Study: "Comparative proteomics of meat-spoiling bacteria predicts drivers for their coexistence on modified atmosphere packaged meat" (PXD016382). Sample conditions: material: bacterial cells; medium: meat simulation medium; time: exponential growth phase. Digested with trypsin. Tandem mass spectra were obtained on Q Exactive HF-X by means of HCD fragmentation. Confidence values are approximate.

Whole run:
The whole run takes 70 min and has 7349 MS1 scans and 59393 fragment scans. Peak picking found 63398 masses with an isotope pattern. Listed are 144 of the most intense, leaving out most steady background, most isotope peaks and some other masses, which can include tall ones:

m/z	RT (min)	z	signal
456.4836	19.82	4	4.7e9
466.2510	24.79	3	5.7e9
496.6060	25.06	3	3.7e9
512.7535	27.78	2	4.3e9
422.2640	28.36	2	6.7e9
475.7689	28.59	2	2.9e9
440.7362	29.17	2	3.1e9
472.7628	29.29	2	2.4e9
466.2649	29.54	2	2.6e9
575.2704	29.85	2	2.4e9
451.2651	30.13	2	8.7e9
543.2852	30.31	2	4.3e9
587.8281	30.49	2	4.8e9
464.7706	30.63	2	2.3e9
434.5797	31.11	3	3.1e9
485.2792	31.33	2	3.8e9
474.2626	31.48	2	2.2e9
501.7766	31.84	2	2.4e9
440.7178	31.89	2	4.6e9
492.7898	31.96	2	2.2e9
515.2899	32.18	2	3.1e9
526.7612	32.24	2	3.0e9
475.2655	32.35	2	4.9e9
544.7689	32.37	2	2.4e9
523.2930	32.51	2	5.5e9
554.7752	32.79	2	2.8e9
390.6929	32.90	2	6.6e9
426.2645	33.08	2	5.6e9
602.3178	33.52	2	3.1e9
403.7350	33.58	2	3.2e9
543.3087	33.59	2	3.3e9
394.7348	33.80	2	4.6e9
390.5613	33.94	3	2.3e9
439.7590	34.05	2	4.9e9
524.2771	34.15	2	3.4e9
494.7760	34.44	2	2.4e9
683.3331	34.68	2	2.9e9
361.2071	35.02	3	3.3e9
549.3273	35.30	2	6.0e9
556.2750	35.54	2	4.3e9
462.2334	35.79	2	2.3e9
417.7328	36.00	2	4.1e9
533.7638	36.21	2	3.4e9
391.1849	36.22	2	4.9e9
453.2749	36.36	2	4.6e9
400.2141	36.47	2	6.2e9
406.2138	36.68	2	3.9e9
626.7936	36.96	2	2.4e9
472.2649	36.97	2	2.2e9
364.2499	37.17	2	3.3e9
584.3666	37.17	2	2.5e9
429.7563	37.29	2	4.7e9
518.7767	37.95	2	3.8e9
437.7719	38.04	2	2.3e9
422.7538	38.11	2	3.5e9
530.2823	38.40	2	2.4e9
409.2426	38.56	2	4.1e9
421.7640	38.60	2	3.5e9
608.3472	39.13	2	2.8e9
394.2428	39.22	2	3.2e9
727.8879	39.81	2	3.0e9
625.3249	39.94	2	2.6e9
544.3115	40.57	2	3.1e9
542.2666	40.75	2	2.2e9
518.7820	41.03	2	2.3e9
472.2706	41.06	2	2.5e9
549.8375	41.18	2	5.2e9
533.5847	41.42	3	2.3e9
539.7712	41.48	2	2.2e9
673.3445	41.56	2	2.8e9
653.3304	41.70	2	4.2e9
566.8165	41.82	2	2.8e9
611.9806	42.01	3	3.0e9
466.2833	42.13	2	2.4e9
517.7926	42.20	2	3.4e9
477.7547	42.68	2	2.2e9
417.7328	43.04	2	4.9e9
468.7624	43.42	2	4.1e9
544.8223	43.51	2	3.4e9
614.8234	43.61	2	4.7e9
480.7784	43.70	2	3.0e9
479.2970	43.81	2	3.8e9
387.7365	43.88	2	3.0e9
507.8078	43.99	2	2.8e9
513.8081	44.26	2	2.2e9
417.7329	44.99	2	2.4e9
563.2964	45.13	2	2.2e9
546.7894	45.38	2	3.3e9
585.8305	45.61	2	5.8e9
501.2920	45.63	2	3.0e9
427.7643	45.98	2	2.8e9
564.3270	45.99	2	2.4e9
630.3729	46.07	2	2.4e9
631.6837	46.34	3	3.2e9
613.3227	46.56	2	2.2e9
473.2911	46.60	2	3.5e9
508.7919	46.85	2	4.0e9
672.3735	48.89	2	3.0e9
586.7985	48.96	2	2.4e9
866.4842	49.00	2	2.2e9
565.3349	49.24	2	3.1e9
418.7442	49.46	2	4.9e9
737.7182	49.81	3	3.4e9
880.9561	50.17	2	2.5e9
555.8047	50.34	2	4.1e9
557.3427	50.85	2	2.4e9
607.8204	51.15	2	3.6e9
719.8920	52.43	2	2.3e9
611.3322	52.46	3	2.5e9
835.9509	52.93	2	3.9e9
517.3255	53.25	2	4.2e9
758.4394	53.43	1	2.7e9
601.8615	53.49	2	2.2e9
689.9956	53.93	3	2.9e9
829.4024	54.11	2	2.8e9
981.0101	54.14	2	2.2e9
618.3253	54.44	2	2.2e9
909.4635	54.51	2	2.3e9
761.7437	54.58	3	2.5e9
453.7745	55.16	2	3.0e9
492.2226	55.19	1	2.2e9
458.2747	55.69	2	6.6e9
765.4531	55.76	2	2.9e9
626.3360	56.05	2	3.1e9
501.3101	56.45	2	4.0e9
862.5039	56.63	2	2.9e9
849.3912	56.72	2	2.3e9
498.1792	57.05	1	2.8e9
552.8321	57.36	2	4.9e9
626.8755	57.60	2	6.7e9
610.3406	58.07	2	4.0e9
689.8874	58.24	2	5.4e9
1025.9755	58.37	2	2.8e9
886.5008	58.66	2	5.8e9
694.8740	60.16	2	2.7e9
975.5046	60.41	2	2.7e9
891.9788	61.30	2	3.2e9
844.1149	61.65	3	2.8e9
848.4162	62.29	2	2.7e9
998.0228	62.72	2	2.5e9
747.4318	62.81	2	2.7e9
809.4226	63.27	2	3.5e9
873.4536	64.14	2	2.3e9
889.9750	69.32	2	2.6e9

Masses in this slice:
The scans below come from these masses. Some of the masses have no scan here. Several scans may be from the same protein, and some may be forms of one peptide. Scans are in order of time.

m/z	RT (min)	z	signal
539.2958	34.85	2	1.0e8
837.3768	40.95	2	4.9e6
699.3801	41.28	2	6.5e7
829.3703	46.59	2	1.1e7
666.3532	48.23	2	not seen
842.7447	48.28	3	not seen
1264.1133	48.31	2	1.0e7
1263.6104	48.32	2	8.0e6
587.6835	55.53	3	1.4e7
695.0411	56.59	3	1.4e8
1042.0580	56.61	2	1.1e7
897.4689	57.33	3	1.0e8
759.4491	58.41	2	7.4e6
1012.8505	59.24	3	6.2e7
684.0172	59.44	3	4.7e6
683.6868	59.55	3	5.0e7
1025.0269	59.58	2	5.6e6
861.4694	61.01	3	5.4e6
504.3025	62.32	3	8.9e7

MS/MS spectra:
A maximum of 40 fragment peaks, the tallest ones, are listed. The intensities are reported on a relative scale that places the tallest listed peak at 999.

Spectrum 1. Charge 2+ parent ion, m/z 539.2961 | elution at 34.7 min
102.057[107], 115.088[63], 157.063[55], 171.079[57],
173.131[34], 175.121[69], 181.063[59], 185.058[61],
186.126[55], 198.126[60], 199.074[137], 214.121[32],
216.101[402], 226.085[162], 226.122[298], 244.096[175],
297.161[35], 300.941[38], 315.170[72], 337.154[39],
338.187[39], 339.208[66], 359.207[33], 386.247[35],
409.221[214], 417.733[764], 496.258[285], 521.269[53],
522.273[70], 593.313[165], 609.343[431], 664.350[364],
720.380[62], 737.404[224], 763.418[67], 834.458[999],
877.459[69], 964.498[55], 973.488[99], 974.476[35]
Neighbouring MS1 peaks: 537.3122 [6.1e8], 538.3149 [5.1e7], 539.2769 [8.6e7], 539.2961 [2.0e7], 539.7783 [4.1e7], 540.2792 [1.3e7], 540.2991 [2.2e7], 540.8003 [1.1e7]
Interpreted peaks: 173.131 -> a(2)+ | 175.121 -> y(1)+ | 297.161 -> y(5)++ | 315.170 -> b(3)+ | 359.207 -> y(3)+ | 522.273 -> y(4)+ | 593.313 -> y(5)+ | 664.350 -> y(6)+ | 763.418 -> y(7)+ | 877.459 -> y(8)+ | 964.498 -> y(9)+
Call: LSNVAAYSPR (prob. 99%)
Probable co-eluting peptide: NEPQLSAYR, 2+, precursor 539.28. Ions: 244.096 -> b(2)+ | 338.187 -> y(2)+ | 496.258 -> y(4)+ | 609.343 -> y(5)+ | 737.404 -> y(6)+ | 834.458 -> y(7)+

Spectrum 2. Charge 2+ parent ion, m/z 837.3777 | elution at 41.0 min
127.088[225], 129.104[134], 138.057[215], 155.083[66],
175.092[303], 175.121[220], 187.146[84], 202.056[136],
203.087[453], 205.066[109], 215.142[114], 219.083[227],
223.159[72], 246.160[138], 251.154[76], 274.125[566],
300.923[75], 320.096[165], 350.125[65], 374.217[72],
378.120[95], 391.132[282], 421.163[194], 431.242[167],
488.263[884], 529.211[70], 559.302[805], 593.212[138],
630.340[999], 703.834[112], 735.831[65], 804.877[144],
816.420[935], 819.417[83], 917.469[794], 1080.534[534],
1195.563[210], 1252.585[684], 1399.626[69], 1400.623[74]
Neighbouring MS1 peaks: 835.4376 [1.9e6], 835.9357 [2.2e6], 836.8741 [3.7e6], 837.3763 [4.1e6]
Interpreted peaks: 175.092 -> a(2)+ | 175.121 -> y(1)+ | 203.087 -> b(2)+ | 205.066 -> internal M[Oxidation]G | 219.083 -> internal AM[Oxidation] | 246.160 -> y(2)+ | 274.125 -> b(3)+ | 320.096 -> internal M[Oxidation]GD | 350.125 -> internal MAM[Oxidation] | 374.217 -> y(3)+ | 391.132 -> internal AM[Oxidation]GD | 421.163 -> b(4)+ | 431.242 -> y(4)+ | 488.263 -> y(5)+ | 529.211 -> b(6)-CH4SO+ | 559.302 -> y(6)+ | 593.212 -> b(6)+ | 630.340 -> y(7)+ | 703.834 -> y(14)-CH4SO++ | 735.831 -> y(14)++ | 804.877 -> p-CH4SO++ | 816.420 -> y(8)+ | 917.469 -> y(9)+ | 1080.534 -> y(10)+ | 1195.563 -> y(11)+ | 1252.585 -> y(12)+ | 1399.626 -> y(13)+ | 1400.623 -> y(13)+ M+1
Call: AMAM[Oxidation]GDYTWAAGGQAR with an M+1 precursor (prob. 99%)

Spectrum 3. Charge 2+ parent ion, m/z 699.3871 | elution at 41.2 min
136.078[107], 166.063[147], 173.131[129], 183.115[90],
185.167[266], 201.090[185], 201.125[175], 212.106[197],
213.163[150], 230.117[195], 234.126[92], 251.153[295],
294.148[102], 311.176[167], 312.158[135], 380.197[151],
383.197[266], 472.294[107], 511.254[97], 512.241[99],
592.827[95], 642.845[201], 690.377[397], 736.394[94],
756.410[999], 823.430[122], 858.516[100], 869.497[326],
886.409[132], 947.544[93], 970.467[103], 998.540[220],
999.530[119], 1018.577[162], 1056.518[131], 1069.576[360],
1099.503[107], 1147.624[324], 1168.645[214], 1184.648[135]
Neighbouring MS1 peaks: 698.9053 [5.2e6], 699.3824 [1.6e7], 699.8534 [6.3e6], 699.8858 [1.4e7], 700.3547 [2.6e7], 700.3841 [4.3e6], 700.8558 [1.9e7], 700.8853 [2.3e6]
Interpreted peaks: 173.131 -> internal TV-CO | 183.115 -> internal TV-H2O | 201.090 -> internal AE | 201.125 -> internal TV | 212.106 -> b(2)-H2O+ | 230.117 -> b(2)+ | 311.176 -> b(3)-H2O+ | 312.158 -> b(3)-NH3+ | 383.197 -> b(4)-NH3+ | 511.254 -> b(5)-H2O+ | 512.241 -> b(5)-NH3+ | 690.377 -> p-H2O++ | 756.410 -> y(6)+ | 869.497 -> y(7)+ | 998.540 -> y(8)+ | 1069.576 -> y(9)+ | 1168.645 -> y(10)+
Call: QTVAELPENIQR (prob. 90%)

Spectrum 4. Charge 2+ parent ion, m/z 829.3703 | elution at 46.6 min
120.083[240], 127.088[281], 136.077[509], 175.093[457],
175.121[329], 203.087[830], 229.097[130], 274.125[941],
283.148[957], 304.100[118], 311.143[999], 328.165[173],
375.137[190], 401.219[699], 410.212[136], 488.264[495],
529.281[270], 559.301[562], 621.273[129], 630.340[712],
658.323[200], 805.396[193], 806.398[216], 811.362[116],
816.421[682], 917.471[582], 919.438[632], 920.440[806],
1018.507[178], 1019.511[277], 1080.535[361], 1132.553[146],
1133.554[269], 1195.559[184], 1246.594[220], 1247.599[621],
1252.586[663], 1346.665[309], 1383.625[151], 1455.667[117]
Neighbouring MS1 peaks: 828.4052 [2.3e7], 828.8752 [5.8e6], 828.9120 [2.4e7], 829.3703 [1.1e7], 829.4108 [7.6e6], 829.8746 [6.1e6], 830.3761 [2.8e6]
Interpreted peaks: 136.077 -> Imm-Y | 175.093 -> a(2)+ | 175.121 -> y(1)+ | 203.087 -> b(2)+ | 274.125 -> b(3)+ | 304.100 -> internal MGD | 375.137 -> internal AMGD | 488.264 -> y(5)+ | 559.301 -> y(6)+ | 630.340 -> y(7)+ | 816.421 -> y(8)+ | 917.471 -> y(9)+ | 1080.535 -> y(10)+ | 1195.559 -> y(11)+ | 1252.586 -> y(12)+ | 1383.625 -> y(13)+
Call: AMAMGDYTWAAGGQAR with an M+1 precursor (prob. 90%)

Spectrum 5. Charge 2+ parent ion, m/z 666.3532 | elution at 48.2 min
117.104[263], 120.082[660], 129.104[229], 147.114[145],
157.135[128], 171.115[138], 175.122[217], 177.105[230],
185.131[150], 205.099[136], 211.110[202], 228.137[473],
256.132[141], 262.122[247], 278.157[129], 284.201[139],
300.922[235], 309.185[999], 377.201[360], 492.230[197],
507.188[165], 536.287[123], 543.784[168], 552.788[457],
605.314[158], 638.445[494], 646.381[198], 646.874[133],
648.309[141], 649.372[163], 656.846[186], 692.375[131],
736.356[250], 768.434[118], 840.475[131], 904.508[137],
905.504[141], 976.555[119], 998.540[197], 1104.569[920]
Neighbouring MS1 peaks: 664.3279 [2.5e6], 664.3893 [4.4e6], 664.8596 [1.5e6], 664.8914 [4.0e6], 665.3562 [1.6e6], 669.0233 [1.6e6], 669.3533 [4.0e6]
Interpreted peaks: 175.122 -> y(1)+ | 211.110 -> b(2)-NH3+ | 228.137 -> b(2)+ | 256.132 -> internal PGT | 377.201 -> y(3)+ | 492.230 -> y(4)+ | 543.784 -> y(10)-H2O++ | 552.788 -> y(10)++ | 605.314 -> y(5)+ | 736.356 -> y(6)+ | 840.475 -> b(8)+ | 1104.569 -> y(10)+
Call: VQPGTIMLN[Deamidated]MAR (prob. 99%)

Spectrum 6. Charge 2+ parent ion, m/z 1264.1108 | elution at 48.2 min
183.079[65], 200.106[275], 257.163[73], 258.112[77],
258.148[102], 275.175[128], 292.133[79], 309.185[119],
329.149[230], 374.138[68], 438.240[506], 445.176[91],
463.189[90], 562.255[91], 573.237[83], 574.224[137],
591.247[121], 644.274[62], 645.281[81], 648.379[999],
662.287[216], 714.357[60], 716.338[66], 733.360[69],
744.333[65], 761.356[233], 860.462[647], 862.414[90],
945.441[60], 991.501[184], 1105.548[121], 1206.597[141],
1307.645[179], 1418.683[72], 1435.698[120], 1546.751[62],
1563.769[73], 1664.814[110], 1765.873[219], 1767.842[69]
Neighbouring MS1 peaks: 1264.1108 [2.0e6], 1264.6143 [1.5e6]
Interpreted peaks: 183.079 -> b(2)-NH3+ | 200.106 -> b(2)+ | 257.163 -> y(2)-H2O+ | 258.112 -> internal QE | 258.148 -> y(2)-NH3+ | 275.175 -> y(2)+ | 292.133 -> internal YQ | 329.149 -> b(3)+ | 438.240 -> y(3)+ | 463.189 -> internal EFDA | 573.237 -> b(5)-H2O+ | 574.224 -> b(5)-NH3+ | 591.247 -> b(5)+ | 644.274 -> b(6)-H2O+ | 645.281 -> b(6)-H2O+ M+1 | 648.379 -> y(5)+ | 662.287 -> b(6)+ | 714.357 -> internal PDPIYQ | 733.360 -> a(7)+ | 744.333 -> b(7)-NH3+ | 761.356 -> b(7)+ | 860.462 -> y(7)+ | 945.441 -> b(9)-H2O+ | 991.501 -> y(8)+ | 1105.548 -> y(9)+ | 1206.597 -> y(10)+ | 1307.645 -> y(11)+ | 1418.683 -> y(12)-NH3+ | 1435.698 -> y(12)+ | 1546.751 -> y(13)-NH3+ | 1563.769 -> y(13)+ | 1664.814 -> y(14)+ | 1765.873 -> y(15)+
Call: AQEFDAVTTQQTTNMPDPIYQK with an M+1 precursor (prob. 90%)

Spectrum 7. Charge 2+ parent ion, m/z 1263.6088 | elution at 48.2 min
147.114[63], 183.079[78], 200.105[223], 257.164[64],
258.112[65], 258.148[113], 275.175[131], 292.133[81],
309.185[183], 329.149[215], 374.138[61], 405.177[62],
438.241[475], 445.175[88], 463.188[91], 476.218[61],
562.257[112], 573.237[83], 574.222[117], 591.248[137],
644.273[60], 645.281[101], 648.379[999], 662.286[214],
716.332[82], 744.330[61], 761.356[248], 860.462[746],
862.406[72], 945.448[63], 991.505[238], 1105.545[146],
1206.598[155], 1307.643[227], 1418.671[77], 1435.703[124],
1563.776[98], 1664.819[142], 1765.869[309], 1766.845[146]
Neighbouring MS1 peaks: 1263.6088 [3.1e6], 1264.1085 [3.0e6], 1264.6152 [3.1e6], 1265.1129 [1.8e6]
Interpreted peaks: 147.114 -> y(1)+ | 183.079 -> b(2)-NH3+ | 200.105 -> b(2)+ | 257.164 -> y(2)-H2O+ | 258.112 -> internal QE | 258.148 -> y(2)-NH3+ | 275.175 -> y(2)+ | 292.133 -> internal YQ | 329.149 -> b(3)+ | 438.241 -> y(3)+ | 463.188 -> internal EFDA | 476.218 -> b(4)+ | 573.237 -> b(5)-H2O+ | 574.222 -> b(5)-NH3+ | 591.248 -> b(5)+ | 644.273 -> b(6)-H2O+ | 648.379 -> y(5)+ | 662.286 -> b(6)+ | 744.330 -> b(7)-NH3+ | 761.356 -> b(7)+ | 860.462 -> y(7)+ | 862.406 -> b(8)+ | 945.448 -> b(9)-H2O+ | 991.505 -> y(8)+ | 1105.545 -> y(9)+ | 1206.598 -> y(10)+ | 1307.643 -> y(11)+ | 1418.671 -> y(12)-NH3+ | 1435.703 -> y(12)+ | 1563.776 -> y(13)+ | 1664.819 -> y(14)+ | 1765.869 -> y(15)+
Call: AQEFDAVTTQQTTNMPDPIYQK (prob. 99%)

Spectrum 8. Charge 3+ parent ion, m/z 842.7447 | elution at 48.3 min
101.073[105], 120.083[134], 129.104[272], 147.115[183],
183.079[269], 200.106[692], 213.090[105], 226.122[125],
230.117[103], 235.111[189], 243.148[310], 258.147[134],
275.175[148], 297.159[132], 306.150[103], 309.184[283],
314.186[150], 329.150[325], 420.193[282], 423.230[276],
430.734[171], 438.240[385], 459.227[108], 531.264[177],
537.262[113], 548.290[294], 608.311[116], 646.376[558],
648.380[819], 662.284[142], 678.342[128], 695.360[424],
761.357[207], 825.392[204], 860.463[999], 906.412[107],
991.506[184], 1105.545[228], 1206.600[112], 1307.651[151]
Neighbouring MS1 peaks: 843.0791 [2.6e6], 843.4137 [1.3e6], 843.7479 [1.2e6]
Same neutral mass as scan 7, in a different charge state and at about the same time. The peaks in common include scan 7's y(2)+, y(3)+, y(5)+, y(7)+, y(8)+, y(9)+, y(10)+ and y(11)+.
Interpreted peaks: 101.073 -> Imm-Q | 120.083 -> Imm-F | 129.104 -> y(1)-H2O+ | 147.115 -> y(1)+ | 183.079 -> b(2)-NH3+ | 200.106 -> b(2)+ | 213.090 -> internal PD | 230.117 -> internal TQ | 258.147 -> y(2)-NH3+ | 275.175 -> y(2)+ | 329.150 -> b(3)+ | 423.230 -> internal PDPI | 430.734 -> y(7)++ | 438.240 -> y(3)+ | 459.227 -> internal TTQQ | 648.380 -> y(5)+ | 662.284 -> b(6)+ | 761.357 -> b(7)+ | 860.463 -> y(7)+ | 991.506 -> y(8)+ | 1105.545 -> y(9)+ | 1206.600 -> y(10)+ | 1307.651 -> y(11)+
Call: AQEFDAVTTQQTTNMPDPIYQK (prob. 99%)

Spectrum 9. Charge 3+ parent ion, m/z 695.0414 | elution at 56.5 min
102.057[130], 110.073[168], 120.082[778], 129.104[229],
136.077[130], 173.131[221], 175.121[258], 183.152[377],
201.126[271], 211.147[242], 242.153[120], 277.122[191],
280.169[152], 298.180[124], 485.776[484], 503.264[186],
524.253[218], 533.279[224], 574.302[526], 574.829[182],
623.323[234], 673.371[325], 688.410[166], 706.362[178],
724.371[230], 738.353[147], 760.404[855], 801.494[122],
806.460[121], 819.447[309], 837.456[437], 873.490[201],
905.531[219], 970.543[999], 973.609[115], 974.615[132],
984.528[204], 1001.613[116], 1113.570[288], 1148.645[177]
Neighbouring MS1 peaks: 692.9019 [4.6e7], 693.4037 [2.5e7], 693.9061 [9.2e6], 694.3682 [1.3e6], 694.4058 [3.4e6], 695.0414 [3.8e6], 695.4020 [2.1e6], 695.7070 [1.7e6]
Interpreted peaks: 102.057 -> Imm-E | 110.073 -> Imm-H | 120.082 -> Imm-F | 173.131 -> internal VT-CO | 175.121 -> y(1)+ | 183.152 -> internal PL-CO | 201.126 -> internal VT | 211.147 -> internal PL | 277.122 -> internal FE | 280.169 -> internal PLS-H2O | 298.180 -> internal PLS | 485.776 -> y(9)++ | 503.264 -> y(4)+ | 524.253 -> b(5)+ | 574.302 -> y(5)+ | 623.323 -> b(6)+ | 673.371 -> y(6)+ | 706.362 -> b(7)-H2O+ | 724.371 -> b(7)+ | 760.404 -> y(7)+ | 819.447 -> b(8)-H2O+ | 837.456 -> b(8)+ | 873.490 -> y(8)+ | 970.543 -> y(9)+ | 984.528 -> b(9)+ | 1113.570 -> b(10)+
Call: TGHEVVTLFEPLSVANVDR (prob. 99%)

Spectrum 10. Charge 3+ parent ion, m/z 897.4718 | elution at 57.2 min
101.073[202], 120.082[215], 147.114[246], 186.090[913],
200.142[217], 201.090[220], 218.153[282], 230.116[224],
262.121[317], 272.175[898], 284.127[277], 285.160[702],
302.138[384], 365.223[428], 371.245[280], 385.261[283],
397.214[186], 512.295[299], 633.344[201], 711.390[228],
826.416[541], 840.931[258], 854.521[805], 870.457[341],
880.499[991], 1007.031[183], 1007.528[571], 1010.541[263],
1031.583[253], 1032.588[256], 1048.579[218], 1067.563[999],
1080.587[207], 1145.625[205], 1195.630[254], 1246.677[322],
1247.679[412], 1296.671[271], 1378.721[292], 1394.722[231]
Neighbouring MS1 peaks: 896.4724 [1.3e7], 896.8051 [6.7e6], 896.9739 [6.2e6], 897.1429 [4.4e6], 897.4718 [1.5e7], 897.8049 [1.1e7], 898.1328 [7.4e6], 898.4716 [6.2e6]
Interpreted peaks: 101.073 -> Imm-Q | 120.082 -> Imm-F | 147.114 -> y(1)+ | 186.090 -> b(2)+ | 200.142 -> y(2)-H2O+ | 201.090 -> internal AE | 218.153 -> y(2)+ | 230.116 -> internal TQ | 284.127 -> internal AET-H2O | 285.160 -> b(3)+ | 302.138 -> internal AET | 365.223 -> y(3)+ | 512.295 -> y(4)+ | 633.344 -> b(12)++ | 711.390 -> y(6)+ | 826.416 -> y(7)+ | 840.931 -> b(16)++ | 870.457 -> b(8)+ | 1010.541 -> y(9)+ | 1067.563 -> y(10)+ | 1080.587 -> b(10)+ | 1195.630 -> y(11)+ | 1296.671 -> y(12)+ | 1394.722 -> b(13)+
Call: ANVISFHTPLNAETQGLADQAFFAK (prob. 99%)

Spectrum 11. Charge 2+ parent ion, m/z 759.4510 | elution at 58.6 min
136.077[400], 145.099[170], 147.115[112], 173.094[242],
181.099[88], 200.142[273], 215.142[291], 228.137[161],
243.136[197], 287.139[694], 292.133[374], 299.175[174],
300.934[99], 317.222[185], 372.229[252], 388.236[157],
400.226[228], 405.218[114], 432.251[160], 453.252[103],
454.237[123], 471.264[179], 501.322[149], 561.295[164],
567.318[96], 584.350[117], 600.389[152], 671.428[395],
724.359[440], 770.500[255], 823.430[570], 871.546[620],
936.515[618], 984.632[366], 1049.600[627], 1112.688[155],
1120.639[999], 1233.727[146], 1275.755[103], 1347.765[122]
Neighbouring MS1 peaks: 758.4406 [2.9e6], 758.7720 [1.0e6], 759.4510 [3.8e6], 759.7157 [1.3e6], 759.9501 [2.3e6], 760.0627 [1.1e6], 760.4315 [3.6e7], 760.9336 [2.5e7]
Interpreted peaks: 136.077 -> Imm-Y | 215.142 -> a(2)+ | 243.136 -> b(2)+ | 388.236 -> y(4)+ | 405.218 -> internal IYQ | 501.322 -> y(5)+ | 600.389 -> y(6)+ | 671.428 -> y(7)+ | 770.500 -> y(8)+ | 871.546 -> y(9)+ | 984.632 -> y(10)+ | 1112.688 -> y(11)+ | 1275.755 -> y(12)+
Call: EIYQLTVAVIGVGR (prob. 99%)
Probable co-eluting peptide: TANIALLVYEDGIK, 2+, precursor 760.43. Ions: 147.115 -> y(1)+ | 173.094 -> b(2)+ | 287.139 -> b(3)+ | 317.222 -> y(3)+ | 400.226 -> b(4)+ | 432.251 -> y(4)+ | 471.264 -> b(5)+ | 561.295 -> y(5)+ | 584.350 -> b(6)+ | 724.359 -> y(6)+ | 823.430 -> y(7)+ | 936.515 -> y(8)+ | 1049.600 -> y(9)+ | 1120.639 -> y(10)+ | 1233.727 -> y(11)+ | 1347.765 -> y(12)+

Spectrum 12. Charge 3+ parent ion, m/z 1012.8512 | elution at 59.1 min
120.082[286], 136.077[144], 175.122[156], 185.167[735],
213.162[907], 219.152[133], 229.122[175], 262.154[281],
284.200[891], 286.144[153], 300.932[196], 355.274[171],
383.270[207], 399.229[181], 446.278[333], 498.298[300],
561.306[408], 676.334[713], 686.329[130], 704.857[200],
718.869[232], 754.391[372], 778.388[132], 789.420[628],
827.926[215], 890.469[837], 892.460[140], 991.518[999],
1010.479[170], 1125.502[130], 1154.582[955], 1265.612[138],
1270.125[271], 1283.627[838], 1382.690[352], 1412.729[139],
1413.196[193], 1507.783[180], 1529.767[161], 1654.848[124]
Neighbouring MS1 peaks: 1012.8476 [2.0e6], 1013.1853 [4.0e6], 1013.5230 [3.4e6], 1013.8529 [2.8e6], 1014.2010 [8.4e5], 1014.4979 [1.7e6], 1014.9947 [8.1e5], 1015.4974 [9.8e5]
Interpreted peaks: 120.082 -> Imm-F | 136.077 -> Imm-Y | 175.122 -> y(1)+ | 185.167 -> a(2)+ | 213.162 -> b(2)+ | 229.122 -> internal VE | 262.154 -> y(2)+ | 284.200 -> b(3)+ | 286.144 -> internal AVD | 355.274 -> a(4)+ | 383.270 -> b(4)+ | 399.229 -> internal LAVD | 446.278 -> y(4)+ | 498.298 -> b(5)+ | 561.306 -> y(5)+ | 676.334 -> y(6)+ | 718.869 -> b(13)++ | 754.391 -> b(14)++ | 789.420 -> y(7)+ | 827.926 -> b(15)++ | 890.469 -> y(8)+ | 991.518 -> y(9)+ | 1154.582 -> y(10)+ | 1265.612 -> y(11)-H2O+ | 1270.125 -> y(22)++ | 1283.627 -> y(11)+ | 1382.690 -> y(12)+ | 1507.783 -> b(14)+ | 1529.767 -> y(13)+ | 1654.848 -> b(15)+
Call: VLAVDPVYHAQNEAFVEYTTLDDALSR (prob. 99%)

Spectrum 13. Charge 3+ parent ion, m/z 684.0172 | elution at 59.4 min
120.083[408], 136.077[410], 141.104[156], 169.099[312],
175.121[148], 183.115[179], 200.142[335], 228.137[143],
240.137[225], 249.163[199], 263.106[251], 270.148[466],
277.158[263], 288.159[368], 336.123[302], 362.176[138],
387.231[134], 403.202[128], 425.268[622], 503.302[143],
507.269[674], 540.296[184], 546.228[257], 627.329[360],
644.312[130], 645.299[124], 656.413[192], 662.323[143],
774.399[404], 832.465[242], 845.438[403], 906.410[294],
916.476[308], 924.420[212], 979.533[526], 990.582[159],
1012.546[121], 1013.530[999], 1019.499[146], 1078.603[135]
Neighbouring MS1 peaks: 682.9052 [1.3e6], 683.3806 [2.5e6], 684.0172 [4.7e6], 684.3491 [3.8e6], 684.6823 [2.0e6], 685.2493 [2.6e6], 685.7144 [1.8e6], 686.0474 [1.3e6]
Interpreted peaks: 120.083 -> Imm-F | 136.077 -> Imm-Y | 141.104 -> internal PA-CO | 169.099 -> internal PA | 175.121 -> y(1)+ | 200.142 -> a(2)+ | 228.137 -> b(2)+ | 240.137 -> internal PAA | 263.106 -> internal FD | 336.123 -> internal GYD | 362.176 -> internal DVF | 425.268 -> y(3)+ | 507.269 -> y(9)++ | 540.296 -> y(4)+ | 546.228 -> b(5)-NH3+ | 627.329 -> y(5)+ | 644.312 -> b(6)-H2O+ | 645.299 -> b(6)-NH3+ | 662.323 -> b(6)+ | 774.399 -> y(6)+ | 845.438 -> y(7)+ | 906.410 -> b(8)-H2O+ | 916.476 -> y(8)+ | 924.420 -> b(8)+ | 1013.530 -> y(9)+ | 1019.499 -> b(9)-H2O+
Call: QVGYDVFDLPAAFSN[Deamidated]HIR (prob. 99%)

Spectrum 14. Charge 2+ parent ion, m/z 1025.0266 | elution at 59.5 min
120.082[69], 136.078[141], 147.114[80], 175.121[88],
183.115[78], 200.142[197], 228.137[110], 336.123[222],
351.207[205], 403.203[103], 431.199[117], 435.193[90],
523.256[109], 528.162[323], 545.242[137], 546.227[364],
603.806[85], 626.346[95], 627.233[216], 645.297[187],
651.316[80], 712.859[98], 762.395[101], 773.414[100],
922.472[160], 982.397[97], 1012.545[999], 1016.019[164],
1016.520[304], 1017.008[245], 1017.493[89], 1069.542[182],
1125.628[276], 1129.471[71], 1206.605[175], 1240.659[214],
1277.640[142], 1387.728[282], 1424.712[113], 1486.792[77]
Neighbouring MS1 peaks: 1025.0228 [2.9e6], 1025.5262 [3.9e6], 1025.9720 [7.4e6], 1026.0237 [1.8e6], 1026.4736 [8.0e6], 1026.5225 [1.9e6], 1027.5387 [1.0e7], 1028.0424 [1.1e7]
Against scan 13, the neutral mass is about 0.99 Da lighter. The peaks in common include that scan's b(2)+ and y(1)+. Moved by the same mass: that scan's y(5)+ to 626.346, y(6)+ to 773.414, y(9)+ to 1012.545.
Interpreted peaks: 120.082 -> Imm-F | 136.078 -> Imm-Y | 175.121 -> y(1)+ | 200.142 -> a(2)+ | 228.137 -> b(2)+ | 336.123 -> internal GYD | 431.199 -> b(4)-NH3+ | 435.193 -> internal VGYD | 545.242 -> b(5)-H2O+ | 546.227 -> b(5)-NH3+ | 626.346 -> y(5)+ | 645.297 -> b(6)-NH3+ | 773.414 -> y(6)+ | 1012.545 -> y(9)+ | 1016.019 -> p-H2O++ | 1016.520 -> p-NH3++ | 1125.628 -> y(10)+ | 1240.659 -> y(11)+ | 1387.728 -> y(12)+ | 1486.792 -> y(13)+
Call: QVGYDVFDLPAAFSNHIR (prob. 99%)

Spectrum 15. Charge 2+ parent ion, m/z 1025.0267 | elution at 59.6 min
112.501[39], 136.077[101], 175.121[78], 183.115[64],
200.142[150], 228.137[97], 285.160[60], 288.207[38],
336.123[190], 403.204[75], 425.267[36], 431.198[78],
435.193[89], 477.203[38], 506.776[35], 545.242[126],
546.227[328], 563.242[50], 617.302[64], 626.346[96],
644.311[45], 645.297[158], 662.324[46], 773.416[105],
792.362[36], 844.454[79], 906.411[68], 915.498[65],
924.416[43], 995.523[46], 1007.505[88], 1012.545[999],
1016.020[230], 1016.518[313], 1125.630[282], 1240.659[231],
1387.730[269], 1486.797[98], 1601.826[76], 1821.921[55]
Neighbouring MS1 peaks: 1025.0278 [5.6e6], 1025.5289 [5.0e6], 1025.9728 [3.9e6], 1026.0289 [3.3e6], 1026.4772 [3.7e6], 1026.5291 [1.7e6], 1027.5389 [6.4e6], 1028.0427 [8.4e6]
The same precursor as scan 14 and at about the same time. Recurring here: scan 14's y(1)+, y(5)+, y(6)+, y(9)+, y(10)+, y(11)+, y(12)+ and y(13)+.
Interpreted peaks: 136.077 -> Imm-Y | 175.121 -> y(1)+ | 200.142 -> a(2)+ | 228.137 -> b(2)+ | 285.160 -> b(3)+ | 288.207 -> y(2)+ | 336.123 -> internal GYD | 425.267 -> y(3)+ | 431.198 -> b(4)-NH3+ | 435.193 -> internal VGYD | 477.203 -> internal DVFD | 506.776 -> y(9)++ | 545.242 -> b(5)-H2O+ | 546.227 -> b(5)-NH3+ | 626.346 -> y(5)+ | 644.311 -> b(6)-H2O+ | 645.297 -> b(6)-NH3+ | 662.324 -> b(6)+ | 773.416 -> y(6)+ | 792.362 -> b(7)-NH3+ | 844.454 -> y(7)+ | 906.411 -> b(8)-H2O+ | 915.498 -> y(8)+ | 924.416 -> b(8)+ | 995.523 -> y(9)-NH3+ | 1012.545 -> y(9)+ | 1016.020 -> p-H2O++ | 1016.518 -> p-NH3++ | 1125.630 -> y(10)+ | 1240.659 -> y(11)+ | 1387.730 -> y(12)+ | 1486.797 -> y(13)+ | 1601.826 -> y(14)+ | 1821.921 -> y(16)+
Call: QVGYDVFDLPAAFSNHIR (prob. 99%)

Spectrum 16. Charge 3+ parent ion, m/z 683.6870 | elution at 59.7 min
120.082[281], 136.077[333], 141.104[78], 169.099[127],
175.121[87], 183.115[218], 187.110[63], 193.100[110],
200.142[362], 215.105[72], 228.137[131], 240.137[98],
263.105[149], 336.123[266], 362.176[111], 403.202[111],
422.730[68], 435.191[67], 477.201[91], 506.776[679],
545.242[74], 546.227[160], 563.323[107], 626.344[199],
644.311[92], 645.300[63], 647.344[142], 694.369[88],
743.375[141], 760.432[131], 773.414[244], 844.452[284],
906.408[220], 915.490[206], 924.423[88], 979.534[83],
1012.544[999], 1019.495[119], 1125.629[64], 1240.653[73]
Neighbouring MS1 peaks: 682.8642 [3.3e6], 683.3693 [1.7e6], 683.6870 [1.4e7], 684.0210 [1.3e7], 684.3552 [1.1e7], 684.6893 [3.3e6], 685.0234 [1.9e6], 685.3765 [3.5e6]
Same neutral mass as scan 15, in a different charge state and at about the same time. Shared peaks include that scan's y(5)+, y(6)+, y(7)+, y(8)+, y(9)+, y(9)++, y(10)+ and y(11)+.
Interpreted peaks: 120.082 -> Imm-F | 136.077 -> Imm-Y | 141.104 -> internal PA-CO | 169.099 -> internal PA | 175.121 -> y(1)+ | 187.110 -> internal DV-CO | 200.142 -> a(2)+ | 215.105 -> internal DV | 228.137 -> b(2)+ | 240.137 -> internal PAA | 263.105 -> internal FD | 336.123 -> internal GYD | 362.176 -> internal DVF | 422.730 -> y(7)++ | 435.191 -> internal VGYD | 477.201 -> internal DVFD | 506.776 -> y(9)++ | 545.242 -> b(5)-H2O+ | 546.227 -> b(5)-NH3+ | 563.323 -> y(10)++ | 626.344 -> y(5)+ | 644.311 -> b(6)-H2O+ | 645.300 -> b(6)-NH3+ | 694.369 -> y(12)++ | 773.414 -> y(6)+ | 844.452 -> y(7)+ | 906.408 -> b(8)-H2O+ | 915.490 -> y(8)+ | 924.423 -> b(8)+ | 1012.544 -> y(9)+ | 1019.495 -> b(9)-H2O+ | 1125.629 -> y(10)+ | 1240.653 -> y(11)+
Call: QVGYDVFDLPAAFSNHIR (prob. 99%)

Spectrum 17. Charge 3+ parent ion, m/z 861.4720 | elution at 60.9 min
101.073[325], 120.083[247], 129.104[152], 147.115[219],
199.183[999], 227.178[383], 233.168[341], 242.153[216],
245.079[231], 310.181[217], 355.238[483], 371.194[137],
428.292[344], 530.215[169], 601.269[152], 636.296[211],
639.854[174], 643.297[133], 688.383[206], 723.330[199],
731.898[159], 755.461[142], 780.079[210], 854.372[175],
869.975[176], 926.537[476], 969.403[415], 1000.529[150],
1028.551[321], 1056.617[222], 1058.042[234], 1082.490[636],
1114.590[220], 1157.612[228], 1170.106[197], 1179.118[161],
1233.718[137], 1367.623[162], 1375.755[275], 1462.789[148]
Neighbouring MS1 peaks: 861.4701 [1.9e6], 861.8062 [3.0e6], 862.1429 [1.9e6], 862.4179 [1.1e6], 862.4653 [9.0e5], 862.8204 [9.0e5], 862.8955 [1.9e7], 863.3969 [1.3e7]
Interpreted peaks: 101.073 -> Imm-Q | 120.083 -> Imm-F | 129.104 -> y(1)-H2O+ | 147.115 -> y(1)+ | 199.183 -> a(2)+ | 227.178 -> b(2)+ | 242.153 -> internal IQ | 355.238 -> b(3)+ | 639.854 -> y(11)++ | 688.383 -> y(12)++ | 731.898 -> y(13)++ | 869.975 -> y(15)++ | 1000.529 -> y(17)++ | 1028.551 -> y(9)+ | 1058.042 -> y(18)++ | 1114.590 -> y(19)++ | 1170.106 -> y(20)-NH3++ | 1375.755 -> y(12)+ | 1462.789 -> y(13)+
Call: LIQLDNFYLSPHIAFYTNTAIK (prob. 90%)

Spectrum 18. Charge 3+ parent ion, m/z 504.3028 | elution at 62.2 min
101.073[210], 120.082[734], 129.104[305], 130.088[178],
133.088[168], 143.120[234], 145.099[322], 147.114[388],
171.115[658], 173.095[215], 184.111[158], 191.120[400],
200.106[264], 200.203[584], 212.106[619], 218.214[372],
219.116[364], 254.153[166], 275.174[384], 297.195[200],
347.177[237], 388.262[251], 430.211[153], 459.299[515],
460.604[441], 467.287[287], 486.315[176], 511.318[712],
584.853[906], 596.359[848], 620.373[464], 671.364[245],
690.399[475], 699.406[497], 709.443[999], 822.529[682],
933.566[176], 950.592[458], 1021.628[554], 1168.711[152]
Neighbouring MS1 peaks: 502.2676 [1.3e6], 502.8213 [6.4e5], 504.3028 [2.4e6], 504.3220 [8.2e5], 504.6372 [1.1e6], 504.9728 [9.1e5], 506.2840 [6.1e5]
Interpreted peaks: 101.073 -> Imm-Q | 120.082 -> Imm-F | 129.104 -> y(1)-H2O+ | 130.088 -> y(1)-NH3+ | 143.120 -> a(2)+ | 145.099 -> internal TA-CO | 147.114 -> y(1)+ | 171.115 -> b(2)+ | 173.095 -> internal TA | 191.120 -> internal AF-CO | 200.106 -> internal AQ | 219.116 -> internal AF | 254.153 -> b(3)-H2O+ | 275.174 -> y(3)+ | 347.177 -> internal FAQ | 388.262 -> y(4)+ | 459.299 -> y(5)+ | 467.287 -> y(9)-NH3++ | 511.318 -> y(10)++ | 584.853 -> y(11)++ | 596.359 -> y(6)+ | 620.373 -> y(12)++ | 671.364 -> b(7)-H2O+ | 690.399 -> y(14)-H2O++ | 699.406 -> y(14)++ | 709.443 -> y(7)+ | 822.529 -> y(8)+ | 933.566 -> y(9)-NH3+ | 950.592 -> y(9)+ | 1021.628 -> y(10)+
Call: IGTAFAQILHALGAK (prob. 99%)

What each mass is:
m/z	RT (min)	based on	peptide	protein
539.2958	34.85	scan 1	LSNVAAYSPR	D-lactate dehydrogenase (A0ABP2B8N0)
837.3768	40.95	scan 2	AMAM[Oxidation]GDYTWAAGGQAR with an M+1 precursor	D-lactate dehydrogenase (A0ABP2B8N0)
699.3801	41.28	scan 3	QTVAELPENIQR	D-lactate dehydrogenase (A0ABP2B8N0)
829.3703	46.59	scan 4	AMAMGDYTWAAGGQAR with an M+1 precursor	D-lactate dehydrogenase (A0ABP2B8N0)
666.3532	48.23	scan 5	VQPGTIMLN[Deamidated]MAR	D-lactate dehydrogenase (A0ABP2B8N0)
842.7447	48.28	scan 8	AQEFDAVTTQQTTNMPDPIYQK	D-lactate dehydrogenase (A0ABP2B8N0)
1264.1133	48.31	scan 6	AQEFDAVTTQQTTNMPDPIYQK with an M+1 precursor	D-lactate dehydrogenase (A0ABP2B8N0)
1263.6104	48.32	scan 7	AQEFDAVTTQQTTNMPDPIYQK	D-lactate dehydrogenase (A0ABP2B8N0)
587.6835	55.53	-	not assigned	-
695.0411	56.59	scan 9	TGHEVVTLFEPLSVANVDR	D-lactate dehydrogenase (A0ABP2B8N0)
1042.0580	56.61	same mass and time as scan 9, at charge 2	TGHEVVTLFEPLSVANVDR	D-lactate dehydrogenase (A0ABP2B8N0)
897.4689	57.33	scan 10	ANVISFHTPLNAETQGLADQAFFAK	D-lactate dehydrogenase (A0ABP2B8N0)
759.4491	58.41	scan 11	EIYQLTVAVIGVGR	D-lactate dehydrogenase (A0ABP2B8N0)
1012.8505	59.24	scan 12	VLAVDPVYHAQNEAFVEYTTLDDALSR	D-lactate dehydrogenase (A0ABP2B8N0)
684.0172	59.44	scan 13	QVGYDVFDLPAAFSN[Deamidated]HIR	D-lactate dehydrogenase (A0ABP2B8N0)
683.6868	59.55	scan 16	QVGYDVFDLPAAFSNHIR	D-lactate dehydrogenase (A0ABP2B8N0)
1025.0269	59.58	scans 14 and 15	QVGYDVFDLPAAFSNHIR	D-lactate dehydrogenase (A0ABP2B8N0)
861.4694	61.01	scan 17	LIQLDNFYLSPHIAFYTNTAIK	D-lactate dehydrogenase (A0ABP2B8N0)
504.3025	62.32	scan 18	IGTAFAQILHALGAK	D-lactate dehydrogenase (A0ABP2B8N0)

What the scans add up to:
- Scans 1, 2, 3, 4, 5, 6, 7, 8, 9, 10, 11, 12, 13, 14, 15, 16, 17 and 18: 12 peptides of D-lactate dehydrogenase (C122C_0048, A0ABP2B8N0). These scans cover residues 23-63, 76-103, 126-234 and 271-304 of its 329 residues.